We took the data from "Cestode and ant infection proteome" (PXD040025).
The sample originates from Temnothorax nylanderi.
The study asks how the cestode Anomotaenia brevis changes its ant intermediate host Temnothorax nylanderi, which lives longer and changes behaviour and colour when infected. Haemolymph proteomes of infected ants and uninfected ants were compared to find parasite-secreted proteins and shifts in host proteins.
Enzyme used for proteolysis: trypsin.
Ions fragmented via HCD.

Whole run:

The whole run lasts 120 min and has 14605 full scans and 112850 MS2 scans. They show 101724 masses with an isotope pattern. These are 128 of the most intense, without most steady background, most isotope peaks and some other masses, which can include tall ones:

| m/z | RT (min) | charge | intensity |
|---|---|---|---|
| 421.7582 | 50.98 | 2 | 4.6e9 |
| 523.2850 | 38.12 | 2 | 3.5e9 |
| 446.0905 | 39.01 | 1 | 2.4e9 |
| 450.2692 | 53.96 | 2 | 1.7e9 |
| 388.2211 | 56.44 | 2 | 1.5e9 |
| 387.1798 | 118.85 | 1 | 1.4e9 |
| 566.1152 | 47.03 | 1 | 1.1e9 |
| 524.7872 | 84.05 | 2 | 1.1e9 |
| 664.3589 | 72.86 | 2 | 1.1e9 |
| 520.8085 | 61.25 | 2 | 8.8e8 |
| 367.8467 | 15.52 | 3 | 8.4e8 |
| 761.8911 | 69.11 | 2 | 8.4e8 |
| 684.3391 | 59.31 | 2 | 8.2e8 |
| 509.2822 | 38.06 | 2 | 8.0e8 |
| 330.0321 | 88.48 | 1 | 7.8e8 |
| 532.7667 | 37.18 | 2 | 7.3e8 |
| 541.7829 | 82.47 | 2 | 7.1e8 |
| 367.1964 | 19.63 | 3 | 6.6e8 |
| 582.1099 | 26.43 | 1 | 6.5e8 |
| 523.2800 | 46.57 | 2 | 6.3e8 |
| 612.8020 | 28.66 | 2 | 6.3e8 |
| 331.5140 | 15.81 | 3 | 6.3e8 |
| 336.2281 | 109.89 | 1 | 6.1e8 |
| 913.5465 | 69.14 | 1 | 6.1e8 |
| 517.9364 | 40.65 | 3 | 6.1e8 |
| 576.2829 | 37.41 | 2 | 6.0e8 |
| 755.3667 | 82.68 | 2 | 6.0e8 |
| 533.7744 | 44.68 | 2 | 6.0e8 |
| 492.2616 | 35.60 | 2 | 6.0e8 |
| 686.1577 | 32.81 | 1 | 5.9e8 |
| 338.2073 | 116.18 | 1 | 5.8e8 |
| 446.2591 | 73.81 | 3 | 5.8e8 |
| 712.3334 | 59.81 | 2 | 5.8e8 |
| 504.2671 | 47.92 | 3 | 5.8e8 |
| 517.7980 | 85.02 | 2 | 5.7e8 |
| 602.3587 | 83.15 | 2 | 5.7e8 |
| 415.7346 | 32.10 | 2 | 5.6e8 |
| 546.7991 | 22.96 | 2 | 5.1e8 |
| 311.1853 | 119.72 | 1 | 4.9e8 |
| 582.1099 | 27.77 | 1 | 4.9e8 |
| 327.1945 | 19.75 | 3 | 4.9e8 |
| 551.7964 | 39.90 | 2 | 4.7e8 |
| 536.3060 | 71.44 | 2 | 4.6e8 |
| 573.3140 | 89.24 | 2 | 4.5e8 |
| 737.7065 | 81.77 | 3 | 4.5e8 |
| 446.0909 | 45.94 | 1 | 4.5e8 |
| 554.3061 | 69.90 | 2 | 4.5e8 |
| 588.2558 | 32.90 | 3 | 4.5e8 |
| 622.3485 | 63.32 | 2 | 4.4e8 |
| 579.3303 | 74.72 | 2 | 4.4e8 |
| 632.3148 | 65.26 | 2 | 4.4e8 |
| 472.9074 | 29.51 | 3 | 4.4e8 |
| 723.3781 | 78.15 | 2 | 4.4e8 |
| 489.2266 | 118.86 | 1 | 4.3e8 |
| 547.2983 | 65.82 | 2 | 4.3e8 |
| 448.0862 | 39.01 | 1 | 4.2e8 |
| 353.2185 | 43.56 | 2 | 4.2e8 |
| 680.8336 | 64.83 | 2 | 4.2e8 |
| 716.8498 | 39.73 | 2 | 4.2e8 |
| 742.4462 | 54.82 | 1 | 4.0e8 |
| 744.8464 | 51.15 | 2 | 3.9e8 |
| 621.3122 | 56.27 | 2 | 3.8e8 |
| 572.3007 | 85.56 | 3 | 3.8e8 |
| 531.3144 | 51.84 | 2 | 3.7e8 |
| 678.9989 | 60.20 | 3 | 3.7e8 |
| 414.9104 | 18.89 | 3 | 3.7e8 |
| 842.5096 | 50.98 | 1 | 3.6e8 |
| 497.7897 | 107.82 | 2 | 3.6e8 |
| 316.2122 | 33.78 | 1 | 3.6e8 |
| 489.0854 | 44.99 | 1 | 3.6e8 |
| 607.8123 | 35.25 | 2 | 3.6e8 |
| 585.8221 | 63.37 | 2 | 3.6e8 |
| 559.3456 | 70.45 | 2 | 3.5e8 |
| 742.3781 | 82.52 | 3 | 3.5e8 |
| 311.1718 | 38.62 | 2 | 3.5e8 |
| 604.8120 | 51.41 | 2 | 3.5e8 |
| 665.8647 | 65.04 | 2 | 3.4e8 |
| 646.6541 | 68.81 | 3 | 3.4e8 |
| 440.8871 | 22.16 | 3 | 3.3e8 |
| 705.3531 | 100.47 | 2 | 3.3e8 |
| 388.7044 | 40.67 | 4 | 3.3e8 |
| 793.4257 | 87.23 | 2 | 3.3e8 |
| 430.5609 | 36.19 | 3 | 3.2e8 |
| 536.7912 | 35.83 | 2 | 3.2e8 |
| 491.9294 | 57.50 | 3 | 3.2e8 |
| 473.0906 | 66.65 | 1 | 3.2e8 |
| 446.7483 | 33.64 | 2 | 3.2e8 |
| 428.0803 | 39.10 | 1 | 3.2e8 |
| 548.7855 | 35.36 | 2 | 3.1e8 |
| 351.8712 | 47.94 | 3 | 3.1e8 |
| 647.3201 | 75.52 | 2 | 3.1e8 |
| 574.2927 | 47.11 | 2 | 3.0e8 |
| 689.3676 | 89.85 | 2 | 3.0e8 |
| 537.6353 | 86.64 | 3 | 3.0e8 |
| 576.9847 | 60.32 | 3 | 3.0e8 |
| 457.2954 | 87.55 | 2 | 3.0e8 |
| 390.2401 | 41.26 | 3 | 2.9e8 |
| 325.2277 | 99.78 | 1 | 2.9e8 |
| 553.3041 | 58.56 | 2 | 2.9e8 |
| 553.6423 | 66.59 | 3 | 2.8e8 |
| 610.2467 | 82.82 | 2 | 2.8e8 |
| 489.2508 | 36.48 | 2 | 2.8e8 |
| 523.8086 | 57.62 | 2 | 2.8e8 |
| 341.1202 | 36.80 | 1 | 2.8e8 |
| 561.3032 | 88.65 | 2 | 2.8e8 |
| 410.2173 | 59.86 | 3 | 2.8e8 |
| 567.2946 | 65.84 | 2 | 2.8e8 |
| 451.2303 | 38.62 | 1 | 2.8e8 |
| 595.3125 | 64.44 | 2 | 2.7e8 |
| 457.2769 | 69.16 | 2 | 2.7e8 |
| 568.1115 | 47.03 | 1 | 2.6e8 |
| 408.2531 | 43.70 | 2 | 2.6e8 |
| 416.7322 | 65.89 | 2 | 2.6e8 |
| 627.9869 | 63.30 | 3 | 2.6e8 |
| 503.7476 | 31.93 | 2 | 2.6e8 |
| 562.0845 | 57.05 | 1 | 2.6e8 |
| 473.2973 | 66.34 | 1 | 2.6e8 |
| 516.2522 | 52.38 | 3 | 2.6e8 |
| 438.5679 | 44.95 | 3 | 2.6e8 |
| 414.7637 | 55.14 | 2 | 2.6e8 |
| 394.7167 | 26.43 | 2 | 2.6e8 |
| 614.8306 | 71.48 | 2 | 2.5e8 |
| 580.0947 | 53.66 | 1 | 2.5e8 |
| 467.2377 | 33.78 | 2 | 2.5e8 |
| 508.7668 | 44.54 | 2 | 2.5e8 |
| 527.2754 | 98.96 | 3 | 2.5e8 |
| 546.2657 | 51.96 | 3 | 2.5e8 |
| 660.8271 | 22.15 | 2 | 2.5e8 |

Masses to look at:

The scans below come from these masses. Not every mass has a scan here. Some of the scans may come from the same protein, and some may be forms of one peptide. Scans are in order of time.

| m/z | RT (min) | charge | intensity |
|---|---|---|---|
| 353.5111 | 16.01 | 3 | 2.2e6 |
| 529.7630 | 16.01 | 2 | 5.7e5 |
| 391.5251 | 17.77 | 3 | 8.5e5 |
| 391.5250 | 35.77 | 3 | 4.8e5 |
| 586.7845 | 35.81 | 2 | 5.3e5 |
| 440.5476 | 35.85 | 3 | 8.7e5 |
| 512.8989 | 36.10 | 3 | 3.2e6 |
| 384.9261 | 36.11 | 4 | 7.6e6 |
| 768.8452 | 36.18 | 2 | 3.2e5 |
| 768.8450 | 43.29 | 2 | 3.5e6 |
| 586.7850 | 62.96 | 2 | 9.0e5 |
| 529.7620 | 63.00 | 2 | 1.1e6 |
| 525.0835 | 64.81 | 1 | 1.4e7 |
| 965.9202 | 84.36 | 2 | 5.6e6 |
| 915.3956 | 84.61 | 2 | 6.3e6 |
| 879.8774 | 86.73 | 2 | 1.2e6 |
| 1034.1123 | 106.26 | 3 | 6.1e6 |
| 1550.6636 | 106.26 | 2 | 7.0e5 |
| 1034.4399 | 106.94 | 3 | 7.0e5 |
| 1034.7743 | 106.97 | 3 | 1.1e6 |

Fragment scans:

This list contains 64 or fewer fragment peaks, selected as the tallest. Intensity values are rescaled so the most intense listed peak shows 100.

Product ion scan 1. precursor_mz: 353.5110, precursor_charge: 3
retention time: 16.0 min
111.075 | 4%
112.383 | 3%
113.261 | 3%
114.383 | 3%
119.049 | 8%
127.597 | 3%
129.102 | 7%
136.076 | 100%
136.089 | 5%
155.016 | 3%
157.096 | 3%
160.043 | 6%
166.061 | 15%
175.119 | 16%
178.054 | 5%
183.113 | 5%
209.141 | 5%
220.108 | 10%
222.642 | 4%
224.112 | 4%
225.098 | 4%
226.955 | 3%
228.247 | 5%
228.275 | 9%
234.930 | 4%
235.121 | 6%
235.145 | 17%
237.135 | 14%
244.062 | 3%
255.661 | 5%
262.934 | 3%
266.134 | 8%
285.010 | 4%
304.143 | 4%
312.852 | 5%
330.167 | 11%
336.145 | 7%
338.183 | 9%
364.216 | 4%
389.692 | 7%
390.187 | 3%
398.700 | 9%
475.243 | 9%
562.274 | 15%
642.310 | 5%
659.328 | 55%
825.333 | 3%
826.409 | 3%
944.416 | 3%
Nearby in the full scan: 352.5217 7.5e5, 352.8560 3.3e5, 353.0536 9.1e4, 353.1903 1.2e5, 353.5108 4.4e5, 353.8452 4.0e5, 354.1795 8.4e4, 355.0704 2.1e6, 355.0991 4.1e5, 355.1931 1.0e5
Hits:
1) YVHPSHYR (99%)
Assignments:
m/z 136.076: Y immonium
m/z 659.328: y5
m/z 235.145: a2
m/z 175.119: y1
m/z 562.274: y4
m/z 237.135: internal-VH
m/z 330.167: y5++
m/z 398.700: y6++
m/z 475.243: y3
m/z 338.183: y2
m/z 266.134: y6+++
m/z 389.692: y6-H2O++
m/z 235.121: internal-HP
m/z 209.141: internal-VH-CO
m/z 225.098: internal-SH
m/z 390.187: y6-NH3++

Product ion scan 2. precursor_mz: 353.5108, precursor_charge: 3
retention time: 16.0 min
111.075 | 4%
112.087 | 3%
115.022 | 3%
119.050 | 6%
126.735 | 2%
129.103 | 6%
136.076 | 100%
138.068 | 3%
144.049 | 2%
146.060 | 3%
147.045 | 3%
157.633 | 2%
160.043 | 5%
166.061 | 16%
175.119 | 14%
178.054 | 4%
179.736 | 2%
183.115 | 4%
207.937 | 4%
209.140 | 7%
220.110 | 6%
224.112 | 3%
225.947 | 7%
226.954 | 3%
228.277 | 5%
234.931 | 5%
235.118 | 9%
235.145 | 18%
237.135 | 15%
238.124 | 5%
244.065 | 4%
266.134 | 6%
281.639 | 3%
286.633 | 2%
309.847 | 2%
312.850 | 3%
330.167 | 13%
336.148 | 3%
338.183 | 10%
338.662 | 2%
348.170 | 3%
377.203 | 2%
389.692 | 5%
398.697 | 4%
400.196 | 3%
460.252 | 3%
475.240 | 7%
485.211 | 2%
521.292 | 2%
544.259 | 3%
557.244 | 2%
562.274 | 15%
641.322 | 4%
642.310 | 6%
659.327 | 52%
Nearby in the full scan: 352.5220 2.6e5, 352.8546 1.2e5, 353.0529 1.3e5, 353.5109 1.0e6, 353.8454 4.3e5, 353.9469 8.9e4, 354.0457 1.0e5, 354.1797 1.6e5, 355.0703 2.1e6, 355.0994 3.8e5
Same precursor as scan 1 and at about the same time. Shared peaks include scan 1's y1, y2, y3, y4, y5, y5++, y6++ and y6+++.
Hits:
1) YVHPSHYR (99%)
Assignments:
m/z 136.076: Y immonium
m/z 659.327: y5
m/z 235.145: a2
m/z 237.135: internal-VH
m/z 562.274: y4
m/z 175.119: y1
m/z 330.167: y5++
m/z 338.183: y2
m/z 235.118: internal-HP
m/z 209.140: internal-VH-CO
m/z 475.240: y3
m/z 266.134: y6+++
m/z 389.692: y6-H2O++
m/z 238.124: y3++
m/z 398.697: y6++
m/z 641.322: y5-H2O
m/z 112.087: R-NH3 immonium
m/z 400.196: b3
m/z 281.639: y4++
m/z 544.259: y4-H2O
m/z 485.211: internal-PSHY

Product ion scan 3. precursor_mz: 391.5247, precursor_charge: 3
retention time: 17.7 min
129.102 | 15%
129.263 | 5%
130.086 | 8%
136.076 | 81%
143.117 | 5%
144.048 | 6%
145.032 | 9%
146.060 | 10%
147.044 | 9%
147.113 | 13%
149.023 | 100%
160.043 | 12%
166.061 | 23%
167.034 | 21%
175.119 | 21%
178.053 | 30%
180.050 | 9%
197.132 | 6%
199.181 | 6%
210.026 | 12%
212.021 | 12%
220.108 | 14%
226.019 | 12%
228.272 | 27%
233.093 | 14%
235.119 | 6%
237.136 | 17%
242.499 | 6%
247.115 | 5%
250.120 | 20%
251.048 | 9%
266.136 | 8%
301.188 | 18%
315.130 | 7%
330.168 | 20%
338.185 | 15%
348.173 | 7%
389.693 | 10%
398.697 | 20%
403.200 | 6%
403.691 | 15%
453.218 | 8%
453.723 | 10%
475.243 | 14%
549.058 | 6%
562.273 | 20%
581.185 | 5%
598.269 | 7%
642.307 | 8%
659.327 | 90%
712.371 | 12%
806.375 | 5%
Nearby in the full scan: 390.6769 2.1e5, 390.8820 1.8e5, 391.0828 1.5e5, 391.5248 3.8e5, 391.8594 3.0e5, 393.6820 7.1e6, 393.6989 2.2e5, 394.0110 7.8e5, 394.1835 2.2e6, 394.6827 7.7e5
Relative to scan 1, the neutral mass is about 114.04 Da heavier. Recurring here: that scan's y1, y2, y3, y4, y5, y5++, y6++ and y6+++.
Hits:
1) NYVHPSHYR (99%)
Assignments:
m/z 659.327: y5
m/z 136.076: Y immonium
m/z 175.119: y1
m/z 398.697: y6++
m/z 250.120: a2
m/z 562.273: y4
m/z 330.168: y5++
m/z 338.185: y2
m/z 475.243: y3
m/z 389.693: y6-H2O++
m/z 266.136: y6+++
m/z 642.307: y5-NH3

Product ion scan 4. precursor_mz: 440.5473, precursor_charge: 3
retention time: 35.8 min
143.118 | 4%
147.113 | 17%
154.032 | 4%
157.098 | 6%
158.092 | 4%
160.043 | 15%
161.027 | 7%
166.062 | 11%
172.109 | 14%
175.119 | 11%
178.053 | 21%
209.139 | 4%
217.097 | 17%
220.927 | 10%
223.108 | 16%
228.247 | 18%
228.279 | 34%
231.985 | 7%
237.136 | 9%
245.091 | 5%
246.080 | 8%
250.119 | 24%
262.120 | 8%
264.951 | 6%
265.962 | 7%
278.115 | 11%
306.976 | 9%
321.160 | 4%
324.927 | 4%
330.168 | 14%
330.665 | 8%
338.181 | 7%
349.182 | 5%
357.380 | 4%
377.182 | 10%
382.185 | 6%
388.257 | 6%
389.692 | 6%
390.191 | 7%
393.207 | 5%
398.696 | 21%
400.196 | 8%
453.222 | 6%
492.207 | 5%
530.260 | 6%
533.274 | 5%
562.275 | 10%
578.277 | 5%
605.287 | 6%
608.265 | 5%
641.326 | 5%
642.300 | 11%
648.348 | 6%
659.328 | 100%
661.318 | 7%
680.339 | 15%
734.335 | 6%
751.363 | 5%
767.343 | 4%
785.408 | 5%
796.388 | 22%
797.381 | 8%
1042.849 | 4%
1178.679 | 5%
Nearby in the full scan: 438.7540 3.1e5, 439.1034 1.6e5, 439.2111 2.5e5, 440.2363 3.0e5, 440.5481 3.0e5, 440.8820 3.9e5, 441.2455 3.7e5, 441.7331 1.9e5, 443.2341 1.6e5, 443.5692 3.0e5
Relative to scan 3, this peptide measures about 147.07 Da heavier. Shared peaks include scan 3's y1, y2, y4, y5, y5++ and y6++.
Hits:
1) FNYVHPSHYR (99%)
Assignments:
m/z 659.328: y5
m/z 796.388: y6
m/z 398.696: y6++
m/z 330.168: y5++
m/z 175.119: y1
m/z 642.300: y5-NH3
m/z 377.182: internal-NYV
m/z 562.275: y4
m/z 262.120: b2
m/z 400.196: internal-YVH
m/z 338.181: y2
m/z 661.318: b5
m/z 389.692: y6-H2O++
m/z 641.326: y5-H2O
m/z 578.277: y9-NH3++
m/z 245.091: b2-NH3
m/z 158.092: y1-NH3
m/z 321.160: y2-NH3

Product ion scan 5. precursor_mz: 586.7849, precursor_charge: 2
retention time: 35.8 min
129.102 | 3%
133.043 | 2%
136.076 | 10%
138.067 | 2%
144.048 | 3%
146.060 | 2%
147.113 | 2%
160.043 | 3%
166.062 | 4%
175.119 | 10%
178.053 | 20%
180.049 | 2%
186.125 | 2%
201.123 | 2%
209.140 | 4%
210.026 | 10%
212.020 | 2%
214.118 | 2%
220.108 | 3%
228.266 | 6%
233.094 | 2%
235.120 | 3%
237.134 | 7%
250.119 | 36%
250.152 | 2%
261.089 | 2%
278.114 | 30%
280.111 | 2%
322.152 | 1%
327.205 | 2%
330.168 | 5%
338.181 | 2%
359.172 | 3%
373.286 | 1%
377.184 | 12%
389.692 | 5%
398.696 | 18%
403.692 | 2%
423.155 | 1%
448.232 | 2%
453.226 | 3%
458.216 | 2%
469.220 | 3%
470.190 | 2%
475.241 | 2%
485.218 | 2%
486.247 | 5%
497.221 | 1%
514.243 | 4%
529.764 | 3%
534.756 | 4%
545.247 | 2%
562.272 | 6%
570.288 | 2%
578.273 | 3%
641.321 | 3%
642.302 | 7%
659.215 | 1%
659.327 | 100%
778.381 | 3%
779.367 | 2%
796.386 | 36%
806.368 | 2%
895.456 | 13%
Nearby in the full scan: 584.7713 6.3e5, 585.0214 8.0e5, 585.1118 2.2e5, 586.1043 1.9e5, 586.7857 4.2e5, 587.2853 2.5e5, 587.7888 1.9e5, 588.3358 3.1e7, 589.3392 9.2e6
The same neutral mass as scan 3, in a different charge state, but 18 min later. The peaks in common include that scan's y1, y2, y3, y4, y5, y5++ and y6++.
Hits:
1) NYVHPSHYR (99%)
Assignments:
m/z 659.327: y5
m/z 250.119: a2
m/z 796.386: y6
m/z 278.114: b2
m/z 398.696: y6++
m/z 895.456: y7
m/z 377.184: b3
m/z 136.076: Y immonium
m/z 175.119: y1
m/z 642.302: y5-NH3
m/z 237.134: internal-VH
m/z 562.272: y4
m/z 330.168: y5++
m/z 486.247: a4
m/z 389.692: y6-H2O++
m/z 209.140: internal-VH-CO
m/z 514.243: b4
m/z 778.381: y6-H2O
m/z 529.764: y8++
m/z 578.273: prec-NH3++
m/z 641.321: y5-H2O
m/z 235.120: internal-HP
m/z 359.172: b3-H2O
m/z 779.367: y6-NH3
m/z 458.216: y3-NH3
m/z 448.232: y7++
m/z 338.181: y2
m/z 475.241: y3
m/z 485.218: internal-PSHY
m/z 261.089: b2-NH3
m/z 545.247: y4-NH3
m/z 497.221: b4-NH3
m/z 322.152: internal-HPS

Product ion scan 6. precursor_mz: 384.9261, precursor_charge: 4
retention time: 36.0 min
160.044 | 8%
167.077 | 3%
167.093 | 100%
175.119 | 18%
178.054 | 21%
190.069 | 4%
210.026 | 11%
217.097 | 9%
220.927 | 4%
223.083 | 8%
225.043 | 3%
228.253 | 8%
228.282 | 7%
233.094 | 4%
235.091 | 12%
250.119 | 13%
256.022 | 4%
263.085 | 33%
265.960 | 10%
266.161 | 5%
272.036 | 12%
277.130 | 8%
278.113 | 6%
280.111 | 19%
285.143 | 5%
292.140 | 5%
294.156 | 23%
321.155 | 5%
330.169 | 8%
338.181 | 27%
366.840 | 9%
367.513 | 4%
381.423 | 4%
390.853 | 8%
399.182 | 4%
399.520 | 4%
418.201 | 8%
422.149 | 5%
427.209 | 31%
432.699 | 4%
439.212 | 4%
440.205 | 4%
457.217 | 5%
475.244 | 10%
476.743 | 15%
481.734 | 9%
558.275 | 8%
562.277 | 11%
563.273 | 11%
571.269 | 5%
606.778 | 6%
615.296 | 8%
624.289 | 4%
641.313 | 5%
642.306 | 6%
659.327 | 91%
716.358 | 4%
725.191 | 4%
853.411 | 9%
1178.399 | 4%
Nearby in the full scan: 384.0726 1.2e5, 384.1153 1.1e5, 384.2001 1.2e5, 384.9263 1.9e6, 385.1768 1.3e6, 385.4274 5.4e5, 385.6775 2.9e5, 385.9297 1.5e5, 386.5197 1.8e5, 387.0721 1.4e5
Against scan 4, this peptide measures about 217.06 Da heavier. The peaks in common include scan 4's y1, y2, y4, y5 and y5++.
Hits:
1) C[+57.0215]FNYVH[+57.0215]PSHYR (90%)
Assignments:
m/z 659.327: y5
m/z 427.209: y6++
m/z 338.181: y2
m/z 294.156: internal-VH[+57.0215]
m/z 280.111: a2
m/z 175.119: y1
m/z 476.743: y7++
m/z 250.119: internal-NY-CO
m/z 562.277: y4
m/z 475.244: y3
m/z 853.411: y6
m/z 330.169: y5++
m/z 615.296: y9++
m/z 418.201: y6-H2O++
m/z 558.275: y8++
m/z 606.778: y9-NH3++
m/z 642.306: y5-NH3
m/z 278.113: internal-NY
m/z 285.143: y6+++
m/z 292.140: internal-H[+57.0215]P
m/z 321.155: y2-NH3
m/z 641.313: y5-H2O
m/z 266.161: internal-VH[+57.0215]-CO
m/z 422.149: b3

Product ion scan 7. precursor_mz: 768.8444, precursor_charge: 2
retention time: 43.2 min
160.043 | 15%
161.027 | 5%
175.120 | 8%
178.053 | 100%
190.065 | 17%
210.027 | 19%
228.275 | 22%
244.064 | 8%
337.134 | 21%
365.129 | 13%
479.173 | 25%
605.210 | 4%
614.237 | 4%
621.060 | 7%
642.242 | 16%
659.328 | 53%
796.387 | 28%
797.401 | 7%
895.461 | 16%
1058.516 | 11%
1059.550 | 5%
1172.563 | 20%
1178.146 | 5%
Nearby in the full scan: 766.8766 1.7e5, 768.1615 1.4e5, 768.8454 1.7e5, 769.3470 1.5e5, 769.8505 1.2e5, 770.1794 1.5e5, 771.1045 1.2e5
Compared with scan 4, the neutral mass is about 217.05 Da heavier. Recurring here: scan 4's y1, y5 and y6. Moved by the same mass: scan 4's b2 to 479.173 (b3 here).
Hits:
1) [+57.0215]-C[+57.0215]FNYVHPSHYR (75%)
Assignments:
m/z 659.328: y5
m/z 796.387: y6
m/z 479.173: b3
m/z 337.134: a2
m/z 1172.563: y9
m/z 190.065: a1
m/z 895.461: y7
m/z 642.242: b4
m/z 365.129: b2
m/z 1058.516: y8
m/z 175.120: y1
m/z 614.237: a4

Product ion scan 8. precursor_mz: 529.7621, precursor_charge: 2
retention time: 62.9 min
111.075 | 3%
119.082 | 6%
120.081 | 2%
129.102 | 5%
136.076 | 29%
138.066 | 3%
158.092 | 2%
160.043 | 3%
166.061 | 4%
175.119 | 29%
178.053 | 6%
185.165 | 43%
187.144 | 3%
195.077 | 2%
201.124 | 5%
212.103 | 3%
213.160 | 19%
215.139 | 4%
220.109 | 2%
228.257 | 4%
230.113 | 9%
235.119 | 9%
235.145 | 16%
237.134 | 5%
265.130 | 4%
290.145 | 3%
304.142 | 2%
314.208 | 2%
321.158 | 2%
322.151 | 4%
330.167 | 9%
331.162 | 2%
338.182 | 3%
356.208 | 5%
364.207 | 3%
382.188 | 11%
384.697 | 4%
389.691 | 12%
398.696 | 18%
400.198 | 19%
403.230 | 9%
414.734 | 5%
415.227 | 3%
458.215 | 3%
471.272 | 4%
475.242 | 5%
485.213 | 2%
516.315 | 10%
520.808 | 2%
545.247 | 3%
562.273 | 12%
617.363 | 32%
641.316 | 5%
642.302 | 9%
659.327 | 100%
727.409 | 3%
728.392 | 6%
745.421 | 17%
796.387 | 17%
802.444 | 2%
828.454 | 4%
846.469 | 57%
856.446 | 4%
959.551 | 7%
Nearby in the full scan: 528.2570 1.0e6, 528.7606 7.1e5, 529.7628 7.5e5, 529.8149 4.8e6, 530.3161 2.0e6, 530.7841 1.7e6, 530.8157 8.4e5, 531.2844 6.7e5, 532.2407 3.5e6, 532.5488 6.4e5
Same neutral mass as scan 2, at another charge, but 47 min later. Shared peaks include scan 2's b3, y1, y2, y3, y4, y5, y5++ and y6++.
Hits:
1) YVHPSHYR (99%)
Assignments:
m/z 659.327: y5
m/z 175.119: y1
m/z 136.076: Y immonium
m/z 400.198: b3
m/z 398.696: y6++
m/z 796.387: y6
m/z 235.145: a2
m/z 389.691: y6-H2O++
m/z 562.273: y4
m/z 382.188: b3-H2O
m/z 642.302: y5-NH3
m/z 330.167: y5++
m/z 235.119: internal-HP
m/z 237.134: internal-VH
m/z 475.242: y3
m/z 641.316: y5-H2O
m/z 322.151: internal-HPS
m/z 458.215: y3-NH3
m/z 338.182: y2
m/z 545.247: y4-NH3
m/z 304.142: internal-HPS-H2O
m/z 158.092: y1-NH3
m/z 321.158: y2-NH3
m/z 485.213: internal-PSHY

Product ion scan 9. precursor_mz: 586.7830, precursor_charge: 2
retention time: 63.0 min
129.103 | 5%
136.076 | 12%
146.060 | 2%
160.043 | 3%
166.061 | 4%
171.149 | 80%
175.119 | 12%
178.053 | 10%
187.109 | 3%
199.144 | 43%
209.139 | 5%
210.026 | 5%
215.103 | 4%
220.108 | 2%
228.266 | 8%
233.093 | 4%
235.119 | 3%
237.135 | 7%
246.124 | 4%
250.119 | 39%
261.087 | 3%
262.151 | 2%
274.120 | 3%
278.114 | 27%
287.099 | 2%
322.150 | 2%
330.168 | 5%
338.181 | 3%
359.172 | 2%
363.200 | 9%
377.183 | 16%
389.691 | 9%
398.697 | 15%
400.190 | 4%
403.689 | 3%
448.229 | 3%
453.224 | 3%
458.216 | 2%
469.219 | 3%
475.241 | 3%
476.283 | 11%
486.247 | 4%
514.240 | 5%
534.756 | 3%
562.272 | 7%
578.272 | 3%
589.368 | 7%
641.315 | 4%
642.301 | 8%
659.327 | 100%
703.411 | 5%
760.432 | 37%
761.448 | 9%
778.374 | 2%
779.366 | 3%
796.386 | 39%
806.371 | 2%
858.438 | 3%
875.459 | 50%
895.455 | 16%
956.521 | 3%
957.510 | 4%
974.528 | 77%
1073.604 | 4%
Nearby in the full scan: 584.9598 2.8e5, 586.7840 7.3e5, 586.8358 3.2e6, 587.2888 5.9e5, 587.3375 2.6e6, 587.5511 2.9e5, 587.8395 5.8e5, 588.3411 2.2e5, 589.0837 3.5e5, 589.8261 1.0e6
The same neutral mass as scan 3, at another charge, but 45 min later. Shared peaks include scan 3's y1, y2, y3, y4, y5, y5++ and y6++.
Hits:
1) NYVHPSHYR (99%)
Assignments:
m/z 659.327: y5
m/z 250.119: a2
m/z 796.386: y6
m/z 278.114: b2
m/z 895.455: y7
m/z 377.183: b3
m/z 398.697: y6++
m/z 136.076: Y immonium
m/z 175.119: y1
m/z 389.691: y6-H2O++
m/z 642.301: y5-NH3
m/z 237.135: internal-VH
m/z 562.272: y4
m/z 514.240: b4
m/z 209.139: internal-VH-CO
m/z 330.168: y5++
m/z 641.315: y5-H2O
m/z 486.247: a4
m/z 475.241: y3
m/z 779.366: y6-NH3
m/z 261.087: b2-NH3
m/z 578.272: prec-NH3++
m/z 338.181: y2
m/z 235.119: internal-HP
m/z 448.229: y7++
m/z 458.216: y3-NH3
m/z 322.150: internal-HPS
m/z 778.374: y6-H2O
m/z 359.172: b3-H2O

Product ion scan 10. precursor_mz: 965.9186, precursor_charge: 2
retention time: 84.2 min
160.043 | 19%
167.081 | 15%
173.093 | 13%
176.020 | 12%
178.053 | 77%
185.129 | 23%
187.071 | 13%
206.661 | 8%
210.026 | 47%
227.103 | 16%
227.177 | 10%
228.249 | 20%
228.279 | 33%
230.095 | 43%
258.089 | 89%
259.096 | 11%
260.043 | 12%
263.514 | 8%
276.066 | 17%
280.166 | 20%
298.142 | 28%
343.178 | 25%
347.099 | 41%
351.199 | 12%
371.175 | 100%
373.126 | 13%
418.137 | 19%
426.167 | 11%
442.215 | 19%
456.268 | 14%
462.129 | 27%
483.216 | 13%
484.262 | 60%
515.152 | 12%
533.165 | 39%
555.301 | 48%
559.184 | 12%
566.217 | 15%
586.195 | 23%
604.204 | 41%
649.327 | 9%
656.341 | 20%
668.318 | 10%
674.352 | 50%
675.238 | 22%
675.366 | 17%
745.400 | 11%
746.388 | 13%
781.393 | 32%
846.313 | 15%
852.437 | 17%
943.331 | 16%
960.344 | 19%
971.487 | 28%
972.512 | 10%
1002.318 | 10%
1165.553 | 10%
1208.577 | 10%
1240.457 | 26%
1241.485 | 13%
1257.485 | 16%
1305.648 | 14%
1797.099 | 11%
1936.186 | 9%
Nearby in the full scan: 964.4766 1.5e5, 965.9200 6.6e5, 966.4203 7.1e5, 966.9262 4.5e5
Hits:
1) DAC[+57.0215]DAAANGNPEAPC[+57.0215]LLAT (99%)
Assignments:
m/z 371.175: internal-PC[+57.0215]L
m/z 484.262: internal-PC[+57.0215]LL
m/z 674.352: y6
m/z 347.099: b3
m/z 604.204: b6
m/z 533.165: b5
m/z 298.142: internal-PEA
m/z 971.487: y9
m/z 462.129: b4
m/z 1240.457: b13-NH3
m/z 586.195: b6-H2O
m/z 675.238: b7
m/z 656.341: y6-H2O
m/z 418.137: internal-AC[+57.0215]DA
m/z 960.344: b10
m/z 442.215: internal-APC[+57.0215]L
m/z 943.331: b10-NH3
m/z 1257.485: b13
m/z 846.313: b9
m/z 173.093: y2-H2O
m/z 187.071: b2
m/z 515.152: b5-H2O
m/z 745.400: y7

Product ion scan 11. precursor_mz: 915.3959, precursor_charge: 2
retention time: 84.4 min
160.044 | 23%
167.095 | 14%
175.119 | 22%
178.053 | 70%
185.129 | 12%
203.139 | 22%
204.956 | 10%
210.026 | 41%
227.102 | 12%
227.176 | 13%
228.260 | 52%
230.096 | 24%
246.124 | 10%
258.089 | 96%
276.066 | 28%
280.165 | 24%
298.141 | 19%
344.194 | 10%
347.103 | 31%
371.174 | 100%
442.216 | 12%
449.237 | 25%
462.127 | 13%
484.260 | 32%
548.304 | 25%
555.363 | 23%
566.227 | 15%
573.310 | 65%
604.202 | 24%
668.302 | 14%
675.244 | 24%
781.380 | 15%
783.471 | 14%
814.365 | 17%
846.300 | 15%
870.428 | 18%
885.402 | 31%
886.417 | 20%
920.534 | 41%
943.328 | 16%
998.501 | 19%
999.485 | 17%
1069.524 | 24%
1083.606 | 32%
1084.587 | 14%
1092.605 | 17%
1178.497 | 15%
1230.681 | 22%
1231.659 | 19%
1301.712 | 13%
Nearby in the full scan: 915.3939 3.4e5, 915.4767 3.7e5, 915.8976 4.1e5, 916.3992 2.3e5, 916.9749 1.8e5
Compared with scan 10, the neutral mass is about 101.05 Da lighter. The peaks in common include scan 10's b3, b4, b6, b7 and b9. Shifted by that mass: scan 10's y6 to 573.310 (y5 here), y9 to 870.428 (y8 here).
Hits:
1) DAC[+57.0215]DAAANGNPEAPC[+57.0215]LLA (90%)
Assignments:
m/z 573.310: y5
m/z 347.103: b3
m/z 675.244: b7
m/z 604.202: b6
m/z 203.139: y2
m/z 870.428: y8
m/z 943.328: b10-NH3
m/z 846.300: b9
m/z 462.127: b4
m/z 185.129: y2-H2O

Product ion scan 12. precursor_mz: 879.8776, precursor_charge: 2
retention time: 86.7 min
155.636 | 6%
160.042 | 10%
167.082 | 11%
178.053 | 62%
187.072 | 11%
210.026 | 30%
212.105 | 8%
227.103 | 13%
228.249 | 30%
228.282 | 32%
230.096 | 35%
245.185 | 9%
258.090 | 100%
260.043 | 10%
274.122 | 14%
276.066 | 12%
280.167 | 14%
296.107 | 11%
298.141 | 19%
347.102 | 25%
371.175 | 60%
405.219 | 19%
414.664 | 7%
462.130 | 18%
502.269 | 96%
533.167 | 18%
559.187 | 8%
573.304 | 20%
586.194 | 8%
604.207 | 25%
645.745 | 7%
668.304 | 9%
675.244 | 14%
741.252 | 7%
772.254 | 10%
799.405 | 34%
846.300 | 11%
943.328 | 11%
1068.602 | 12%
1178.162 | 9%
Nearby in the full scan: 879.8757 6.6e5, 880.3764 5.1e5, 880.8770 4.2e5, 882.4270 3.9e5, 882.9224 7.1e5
Compared with scan 11, this peptide measures about 71.04 Da lighter. Recurring here: that scan's b3, b4, b6, b7 and b9. Moved by the same mass: that scan's y5 to 502.269 (y4 here), y8 to 799.405 (y7 here).
Hits:
1) DAC[+57.0215]DAAANGNPEAPC[+57.0215]LL (99%)
Assignments:
m/z 502.269: y4
m/z 371.175: internal-PC[+57.0215]L
m/z 799.405: y7
m/z 347.102: b3
m/z 604.207: b6
m/z 573.304: y5
m/z 405.219: y3
m/z 298.141: internal-PEA
m/z 462.130: b4
m/z 533.167: b5
m/z 675.244: b7
m/z 943.328: b10-NH3
m/z 187.072: b2
m/z 846.300: b9
m/z 772.254: b8-NH3
m/z 245.185: y2
m/z 668.304: internal-PEAPC[+57.0215]L
m/z 586.194: b6-H2O

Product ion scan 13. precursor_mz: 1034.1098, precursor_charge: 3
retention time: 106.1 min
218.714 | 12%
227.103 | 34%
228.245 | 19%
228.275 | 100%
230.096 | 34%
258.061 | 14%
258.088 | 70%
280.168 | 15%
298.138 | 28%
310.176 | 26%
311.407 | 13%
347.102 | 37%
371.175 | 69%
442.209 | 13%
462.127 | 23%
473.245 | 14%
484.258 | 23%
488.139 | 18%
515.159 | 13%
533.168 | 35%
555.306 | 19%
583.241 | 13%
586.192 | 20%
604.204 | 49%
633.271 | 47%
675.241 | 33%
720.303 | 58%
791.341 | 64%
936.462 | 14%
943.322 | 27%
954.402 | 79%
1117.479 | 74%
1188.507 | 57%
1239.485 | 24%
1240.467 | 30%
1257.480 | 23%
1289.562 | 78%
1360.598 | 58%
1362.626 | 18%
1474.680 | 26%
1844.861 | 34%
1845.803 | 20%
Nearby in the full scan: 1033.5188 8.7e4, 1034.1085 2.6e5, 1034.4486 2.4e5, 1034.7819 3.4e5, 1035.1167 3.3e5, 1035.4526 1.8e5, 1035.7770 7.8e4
Compared with scan 10, the neutral mass is about 1169.48 Da heavier. Shared peaks include that scan's b3, b4, b5, b6, b7 and b13.
Hits:
1) DAC[+57.0215]DAAANGNPEAPC[+57.0215]LLATAYYASC[+57.0215]YYK (99%)
Assignments:
m/z 954.402: y7
m/z 1289.562: y10
m/z 1117.479: y8
m/z 371.175: internal-PC[+57.0215]L
m/z 791.341: y6
m/z 1360.598: y11
m/z 720.303: y5
m/z 1188.507: y9
m/z 604.204: b6
m/z 633.271: y4
m/z 347.102: b3
m/z 533.168: b5
m/z 227.103: internal-PE
m/z 675.241: b7
m/z 1240.467: b13-NH3
m/z 298.138: internal-PEA
m/z 943.322: b10-NH3
m/z 310.176: y2
m/z 1239.485: b13-H2O
m/z 462.127: b4
m/z 484.258: internal-PC[+57.0215]LL
m/z 1257.480: b13
m/z 586.192: b6-H2O
m/z 473.245: y3
m/z 442.209: internal-APC[+57.0215]L
m/z 515.159: b5-H2O

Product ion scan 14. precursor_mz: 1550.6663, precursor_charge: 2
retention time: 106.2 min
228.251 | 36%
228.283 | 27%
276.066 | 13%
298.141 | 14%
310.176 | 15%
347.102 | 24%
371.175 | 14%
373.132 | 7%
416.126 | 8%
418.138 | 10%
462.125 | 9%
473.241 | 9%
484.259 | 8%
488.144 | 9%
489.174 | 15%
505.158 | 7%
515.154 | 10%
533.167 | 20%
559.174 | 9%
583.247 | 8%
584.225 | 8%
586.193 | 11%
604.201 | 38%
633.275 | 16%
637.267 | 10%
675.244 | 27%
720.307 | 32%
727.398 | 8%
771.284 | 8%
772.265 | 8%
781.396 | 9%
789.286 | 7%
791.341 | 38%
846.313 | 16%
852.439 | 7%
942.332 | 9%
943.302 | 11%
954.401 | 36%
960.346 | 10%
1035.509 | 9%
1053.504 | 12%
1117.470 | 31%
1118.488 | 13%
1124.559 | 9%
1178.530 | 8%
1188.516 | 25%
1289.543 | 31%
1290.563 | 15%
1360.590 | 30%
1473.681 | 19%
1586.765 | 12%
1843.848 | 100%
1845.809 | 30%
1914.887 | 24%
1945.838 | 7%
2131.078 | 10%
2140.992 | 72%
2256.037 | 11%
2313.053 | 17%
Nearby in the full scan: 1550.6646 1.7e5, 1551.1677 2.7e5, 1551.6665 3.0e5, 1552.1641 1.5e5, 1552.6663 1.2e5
Same neutral mass as scan 13, in a different charge state and at about the same time. Shared peaks include scan 13's y4, y5, y6, y7, y8, y9, y10 and y11.
Hits:
1) DAC[+57.0215]DAAANGNPEAPC[+57.0215]LLATAYYASC[+57.0215]YYK (99%)
Assignments:
m/z 1843.848: y15
m/z 2140.992: y18
m/z 791.341: y6
m/z 604.201: b6
m/z 954.401: y7
m/z 720.307: y5
m/z 1117.470: y8
m/z 1289.543: y10
m/z 1360.590: y11
m/z 675.244: b7
m/z 1188.516: y9
m/z 347.102: b3
m/z 1914.887: y16
m/z 533.167: b5
m/z 1473.681: y12
m/z 846.313: b9
m/z 633.275: y4
m/z 310.176: y2
m/z 298.141: internal-PEA
m/z 371.175: internal-PC[+57.0215]L
m/z 276.066: internal-C[+57.0215]D
m/z 1586.765: y13
m/z 586.193: b6-H2O
m/z 960.346: b10
m/z 418.138: internal-AC[+57.0215]DA
m/z 515.154: b5-H2O
m/z 473.241: y3
m/z 462.125: b4
m/z 942.332: b10-H2O
m/z 484.259: internal-PC[+57.0215]LL
m/z 771.284: b8-H2O
m/z 772.265: b8-NH3
m/z 789.286: b8

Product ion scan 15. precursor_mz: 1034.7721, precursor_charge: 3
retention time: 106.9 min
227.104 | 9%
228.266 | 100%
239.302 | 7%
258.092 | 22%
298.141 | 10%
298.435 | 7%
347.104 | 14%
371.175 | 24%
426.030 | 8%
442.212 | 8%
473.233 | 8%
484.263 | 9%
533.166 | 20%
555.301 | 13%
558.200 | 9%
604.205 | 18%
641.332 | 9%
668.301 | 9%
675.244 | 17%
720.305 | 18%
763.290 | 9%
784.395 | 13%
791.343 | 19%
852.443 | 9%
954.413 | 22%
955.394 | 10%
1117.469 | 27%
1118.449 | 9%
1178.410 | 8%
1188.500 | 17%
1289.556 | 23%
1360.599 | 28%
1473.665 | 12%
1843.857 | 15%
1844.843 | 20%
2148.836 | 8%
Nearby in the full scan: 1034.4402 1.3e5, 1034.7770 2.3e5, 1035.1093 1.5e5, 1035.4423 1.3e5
Hits:
1) DAC[+57.0215]DAAAN[+0.9840]GNPEAPC[+57.0215]LLATAYYASC[+57.0215]YYK via the M+1 peak (70%)
2) DAC[+57.0215]DAAANGN[+0.9840]PEAPC[+57.0215]LLATAYYASC[+57.0215]YYK via the M+1 peak (20%)
Assignments for the first candidate:
m/z 1360.599: y11
m/z 1117.469: y8
m/z 371.175: internal-PC[+57.0215]L
m/z 1289.556: y10
m/z 258.092: internal-PC[+57.0215]
m/z 954.413: y7
m/z 533.166: b5
m/z 791.343: y6
m/z 604.205: b6
m/z 720.305: y5
m/z 675.244: b7
m/z 1188.500: y9
m/z 1843.857: y15
m/z 347.104: b3
m/z 555.301: internal-PC[+57.0215]LLA
m/z 1473.665: y12
m/z 298.141: internal-PEA
m/z 227.104: internal-PE
m/z 484.263: internal-PC[+57.0215]LL
m/z 473.233: y3
m/z 442.212: internal-APC[+57.0215]L

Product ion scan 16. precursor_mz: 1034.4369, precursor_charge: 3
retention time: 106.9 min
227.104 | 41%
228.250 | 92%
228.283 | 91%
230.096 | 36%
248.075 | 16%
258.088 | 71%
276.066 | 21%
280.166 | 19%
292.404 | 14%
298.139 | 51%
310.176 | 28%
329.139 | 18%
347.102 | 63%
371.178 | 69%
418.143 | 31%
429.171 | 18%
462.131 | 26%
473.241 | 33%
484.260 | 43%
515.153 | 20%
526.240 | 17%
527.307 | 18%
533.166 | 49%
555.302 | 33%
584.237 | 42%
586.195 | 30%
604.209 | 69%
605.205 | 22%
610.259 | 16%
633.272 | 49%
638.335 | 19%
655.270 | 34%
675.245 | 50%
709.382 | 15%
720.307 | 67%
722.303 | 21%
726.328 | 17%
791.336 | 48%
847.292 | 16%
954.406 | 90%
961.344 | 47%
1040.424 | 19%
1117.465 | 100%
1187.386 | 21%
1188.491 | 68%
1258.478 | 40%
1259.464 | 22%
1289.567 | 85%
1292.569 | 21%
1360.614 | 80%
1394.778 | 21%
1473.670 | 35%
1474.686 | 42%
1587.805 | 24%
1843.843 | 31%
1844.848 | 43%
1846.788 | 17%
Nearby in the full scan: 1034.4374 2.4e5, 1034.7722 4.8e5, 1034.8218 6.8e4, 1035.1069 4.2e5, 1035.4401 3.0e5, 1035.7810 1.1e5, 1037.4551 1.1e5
Against scan 14, this peptide measures about 0.97 Da heavier. Shared peaks include scan 14's y6, y7, y8, y9, y10, y11, y12 and y15. Shifted by that mass: that scan's b9 to 847.292.
Hits:
1) DAC[+57.0215]DAAAN[+0.9840]GNPEAPC[+57.0215]LLATAYYASC[+57.0215]YYK (90%)
Assignments:
m/z 1117.465: y8
m/z 954.406: y7
m/z 1289.567: y10
m/z 1360.614: y11
m/z 604.209: b6
m/z 371.178: internal-PC[+57.0215]L
m/z 1188.491: y9
m/z 720.307: y5
m/z 347.102: b3
m/z 298.139: internal-PEA
m/z 675.245: b7
m/z 633.272: y4
m/z 533.166: b5
m/z 791.336: y6
m/z 961.344: b10
m/z 484.260: internal-PC[+57.0215]LL
m/z 1844.848: y15 isotope
m/z 227.104: internal-PE
m/z 1258.478: b13
m/z 1473.670: y12
m/z 555.302: internal-PC[+57.0215]LLA
m/z 473.241: y3
m/z 418.143: internal-AC[+57.0215]DA
m/z 1843.843: y15
m/z 586.195: b6-H2O
m/z 310.176: y2
m/z 462.131: b4
m/z 276.066: internal-C[+57.0215]D
m/z 515.153: b5-H2O
m/z 847.292: b9

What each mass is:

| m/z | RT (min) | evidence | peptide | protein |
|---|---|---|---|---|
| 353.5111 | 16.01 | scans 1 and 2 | YVHPSHYR | Apolipophorins (A0A4S2KSG0) |
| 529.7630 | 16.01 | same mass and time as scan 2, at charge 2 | YVHPSHYR | Apolipophorins (A0A4S2KSG0) |
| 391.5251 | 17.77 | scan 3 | NYVHPSHYR | Apolipophorins (A0A4S2KSG0) |
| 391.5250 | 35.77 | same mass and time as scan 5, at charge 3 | NYVHPSHYR | Apolipophorins (A0A4S2KSG0) |
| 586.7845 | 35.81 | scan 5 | NYVHPSHYR | Apolipophorins (A0A4S2KSG0) |
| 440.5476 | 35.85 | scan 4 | FNYVHPSHYR | Apolipophorins (A0A4S2KSG0) |
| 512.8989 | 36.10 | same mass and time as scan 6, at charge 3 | C[+57.0215]FNYVH[+57.0215]PSHYR | Apolipophorins (A0A4S2KSG0) |
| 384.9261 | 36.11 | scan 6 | C[+57.0215]FNYVH[+57.0215]PSHYR | Apolipophorins (A0A4S2KSG0) |
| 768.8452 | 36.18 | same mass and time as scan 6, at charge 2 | C[+57.0215]FNYVH[+57.0215]PSHYR | Apolipophorins (A0A4S2KSG0) |
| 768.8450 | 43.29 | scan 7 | [+57.0215]-C[+57.0215]FNYVHPSHYR (uncertain) | Apolipophorins (A0A4S2KSG0), if the peptide is right |
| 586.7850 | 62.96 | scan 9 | NYVHPSHYR | Apolipophorins (A0A4S2KSG0) |
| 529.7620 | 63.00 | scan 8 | YVHPSHYR | Apolipophorins (A0A4S2KSG0) |
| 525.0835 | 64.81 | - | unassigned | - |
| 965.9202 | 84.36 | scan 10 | DAC[+57.0215]DAAANGNPEAPC[+57.0215]LLAT | Apolipophorins (A0A4S2KSG0) |
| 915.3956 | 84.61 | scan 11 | DAC[+57.0215]DAAANGNPEAPC[+57.0215]LLA | Apolipophorins (A0A4S2KSG0) |
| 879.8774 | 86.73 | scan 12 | DAC[+57.0215]DAAANGNPEAPC[+57.0215]LL | Apolipophorins (A0A4S2KSG0) |
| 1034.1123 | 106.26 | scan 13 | DAC[+57.0215]DAAANGNPEAPC[+57.0215]LLATAYYASC[+57.0215]YYK | Apolipophorins (A0A4S2KSG0) |
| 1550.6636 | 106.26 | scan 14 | DAC[+57.0215]DAAANGNPEAPC[+57.0215]LLATAYYASC[+57.0215]YYK | Apolipophorins (A0A4S2KSG0) |
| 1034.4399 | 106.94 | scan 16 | DAC[+57.0215]DAAAN[+0.9840]GNPEAPC[+57.0215]LLATAYYASC[+57.0215]YYK | Apolipophorins (A0A4S2KSG0) |
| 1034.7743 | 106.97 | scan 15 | DAC[+57.0215]DAAAN[+0.9840]GNPEAPC[+57.0215]LLATAYYASC[+57.0215]YYK via the M+1 peak (uncertain) | Apolipophorins (A0A4S2KSG0) |

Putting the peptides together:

- Scans 1, 2, 3, 4, 5, 6, 8, 9, 10, 11, 12, 13, 14, 15 and 16: 8 peptides of Apolipophorins (DBV15_00558, A0A4S2KSG0, Temnothorax longispinosus). These scans cover residues 3057-3095 of its 3437 residues. Scan 7 may belong here too.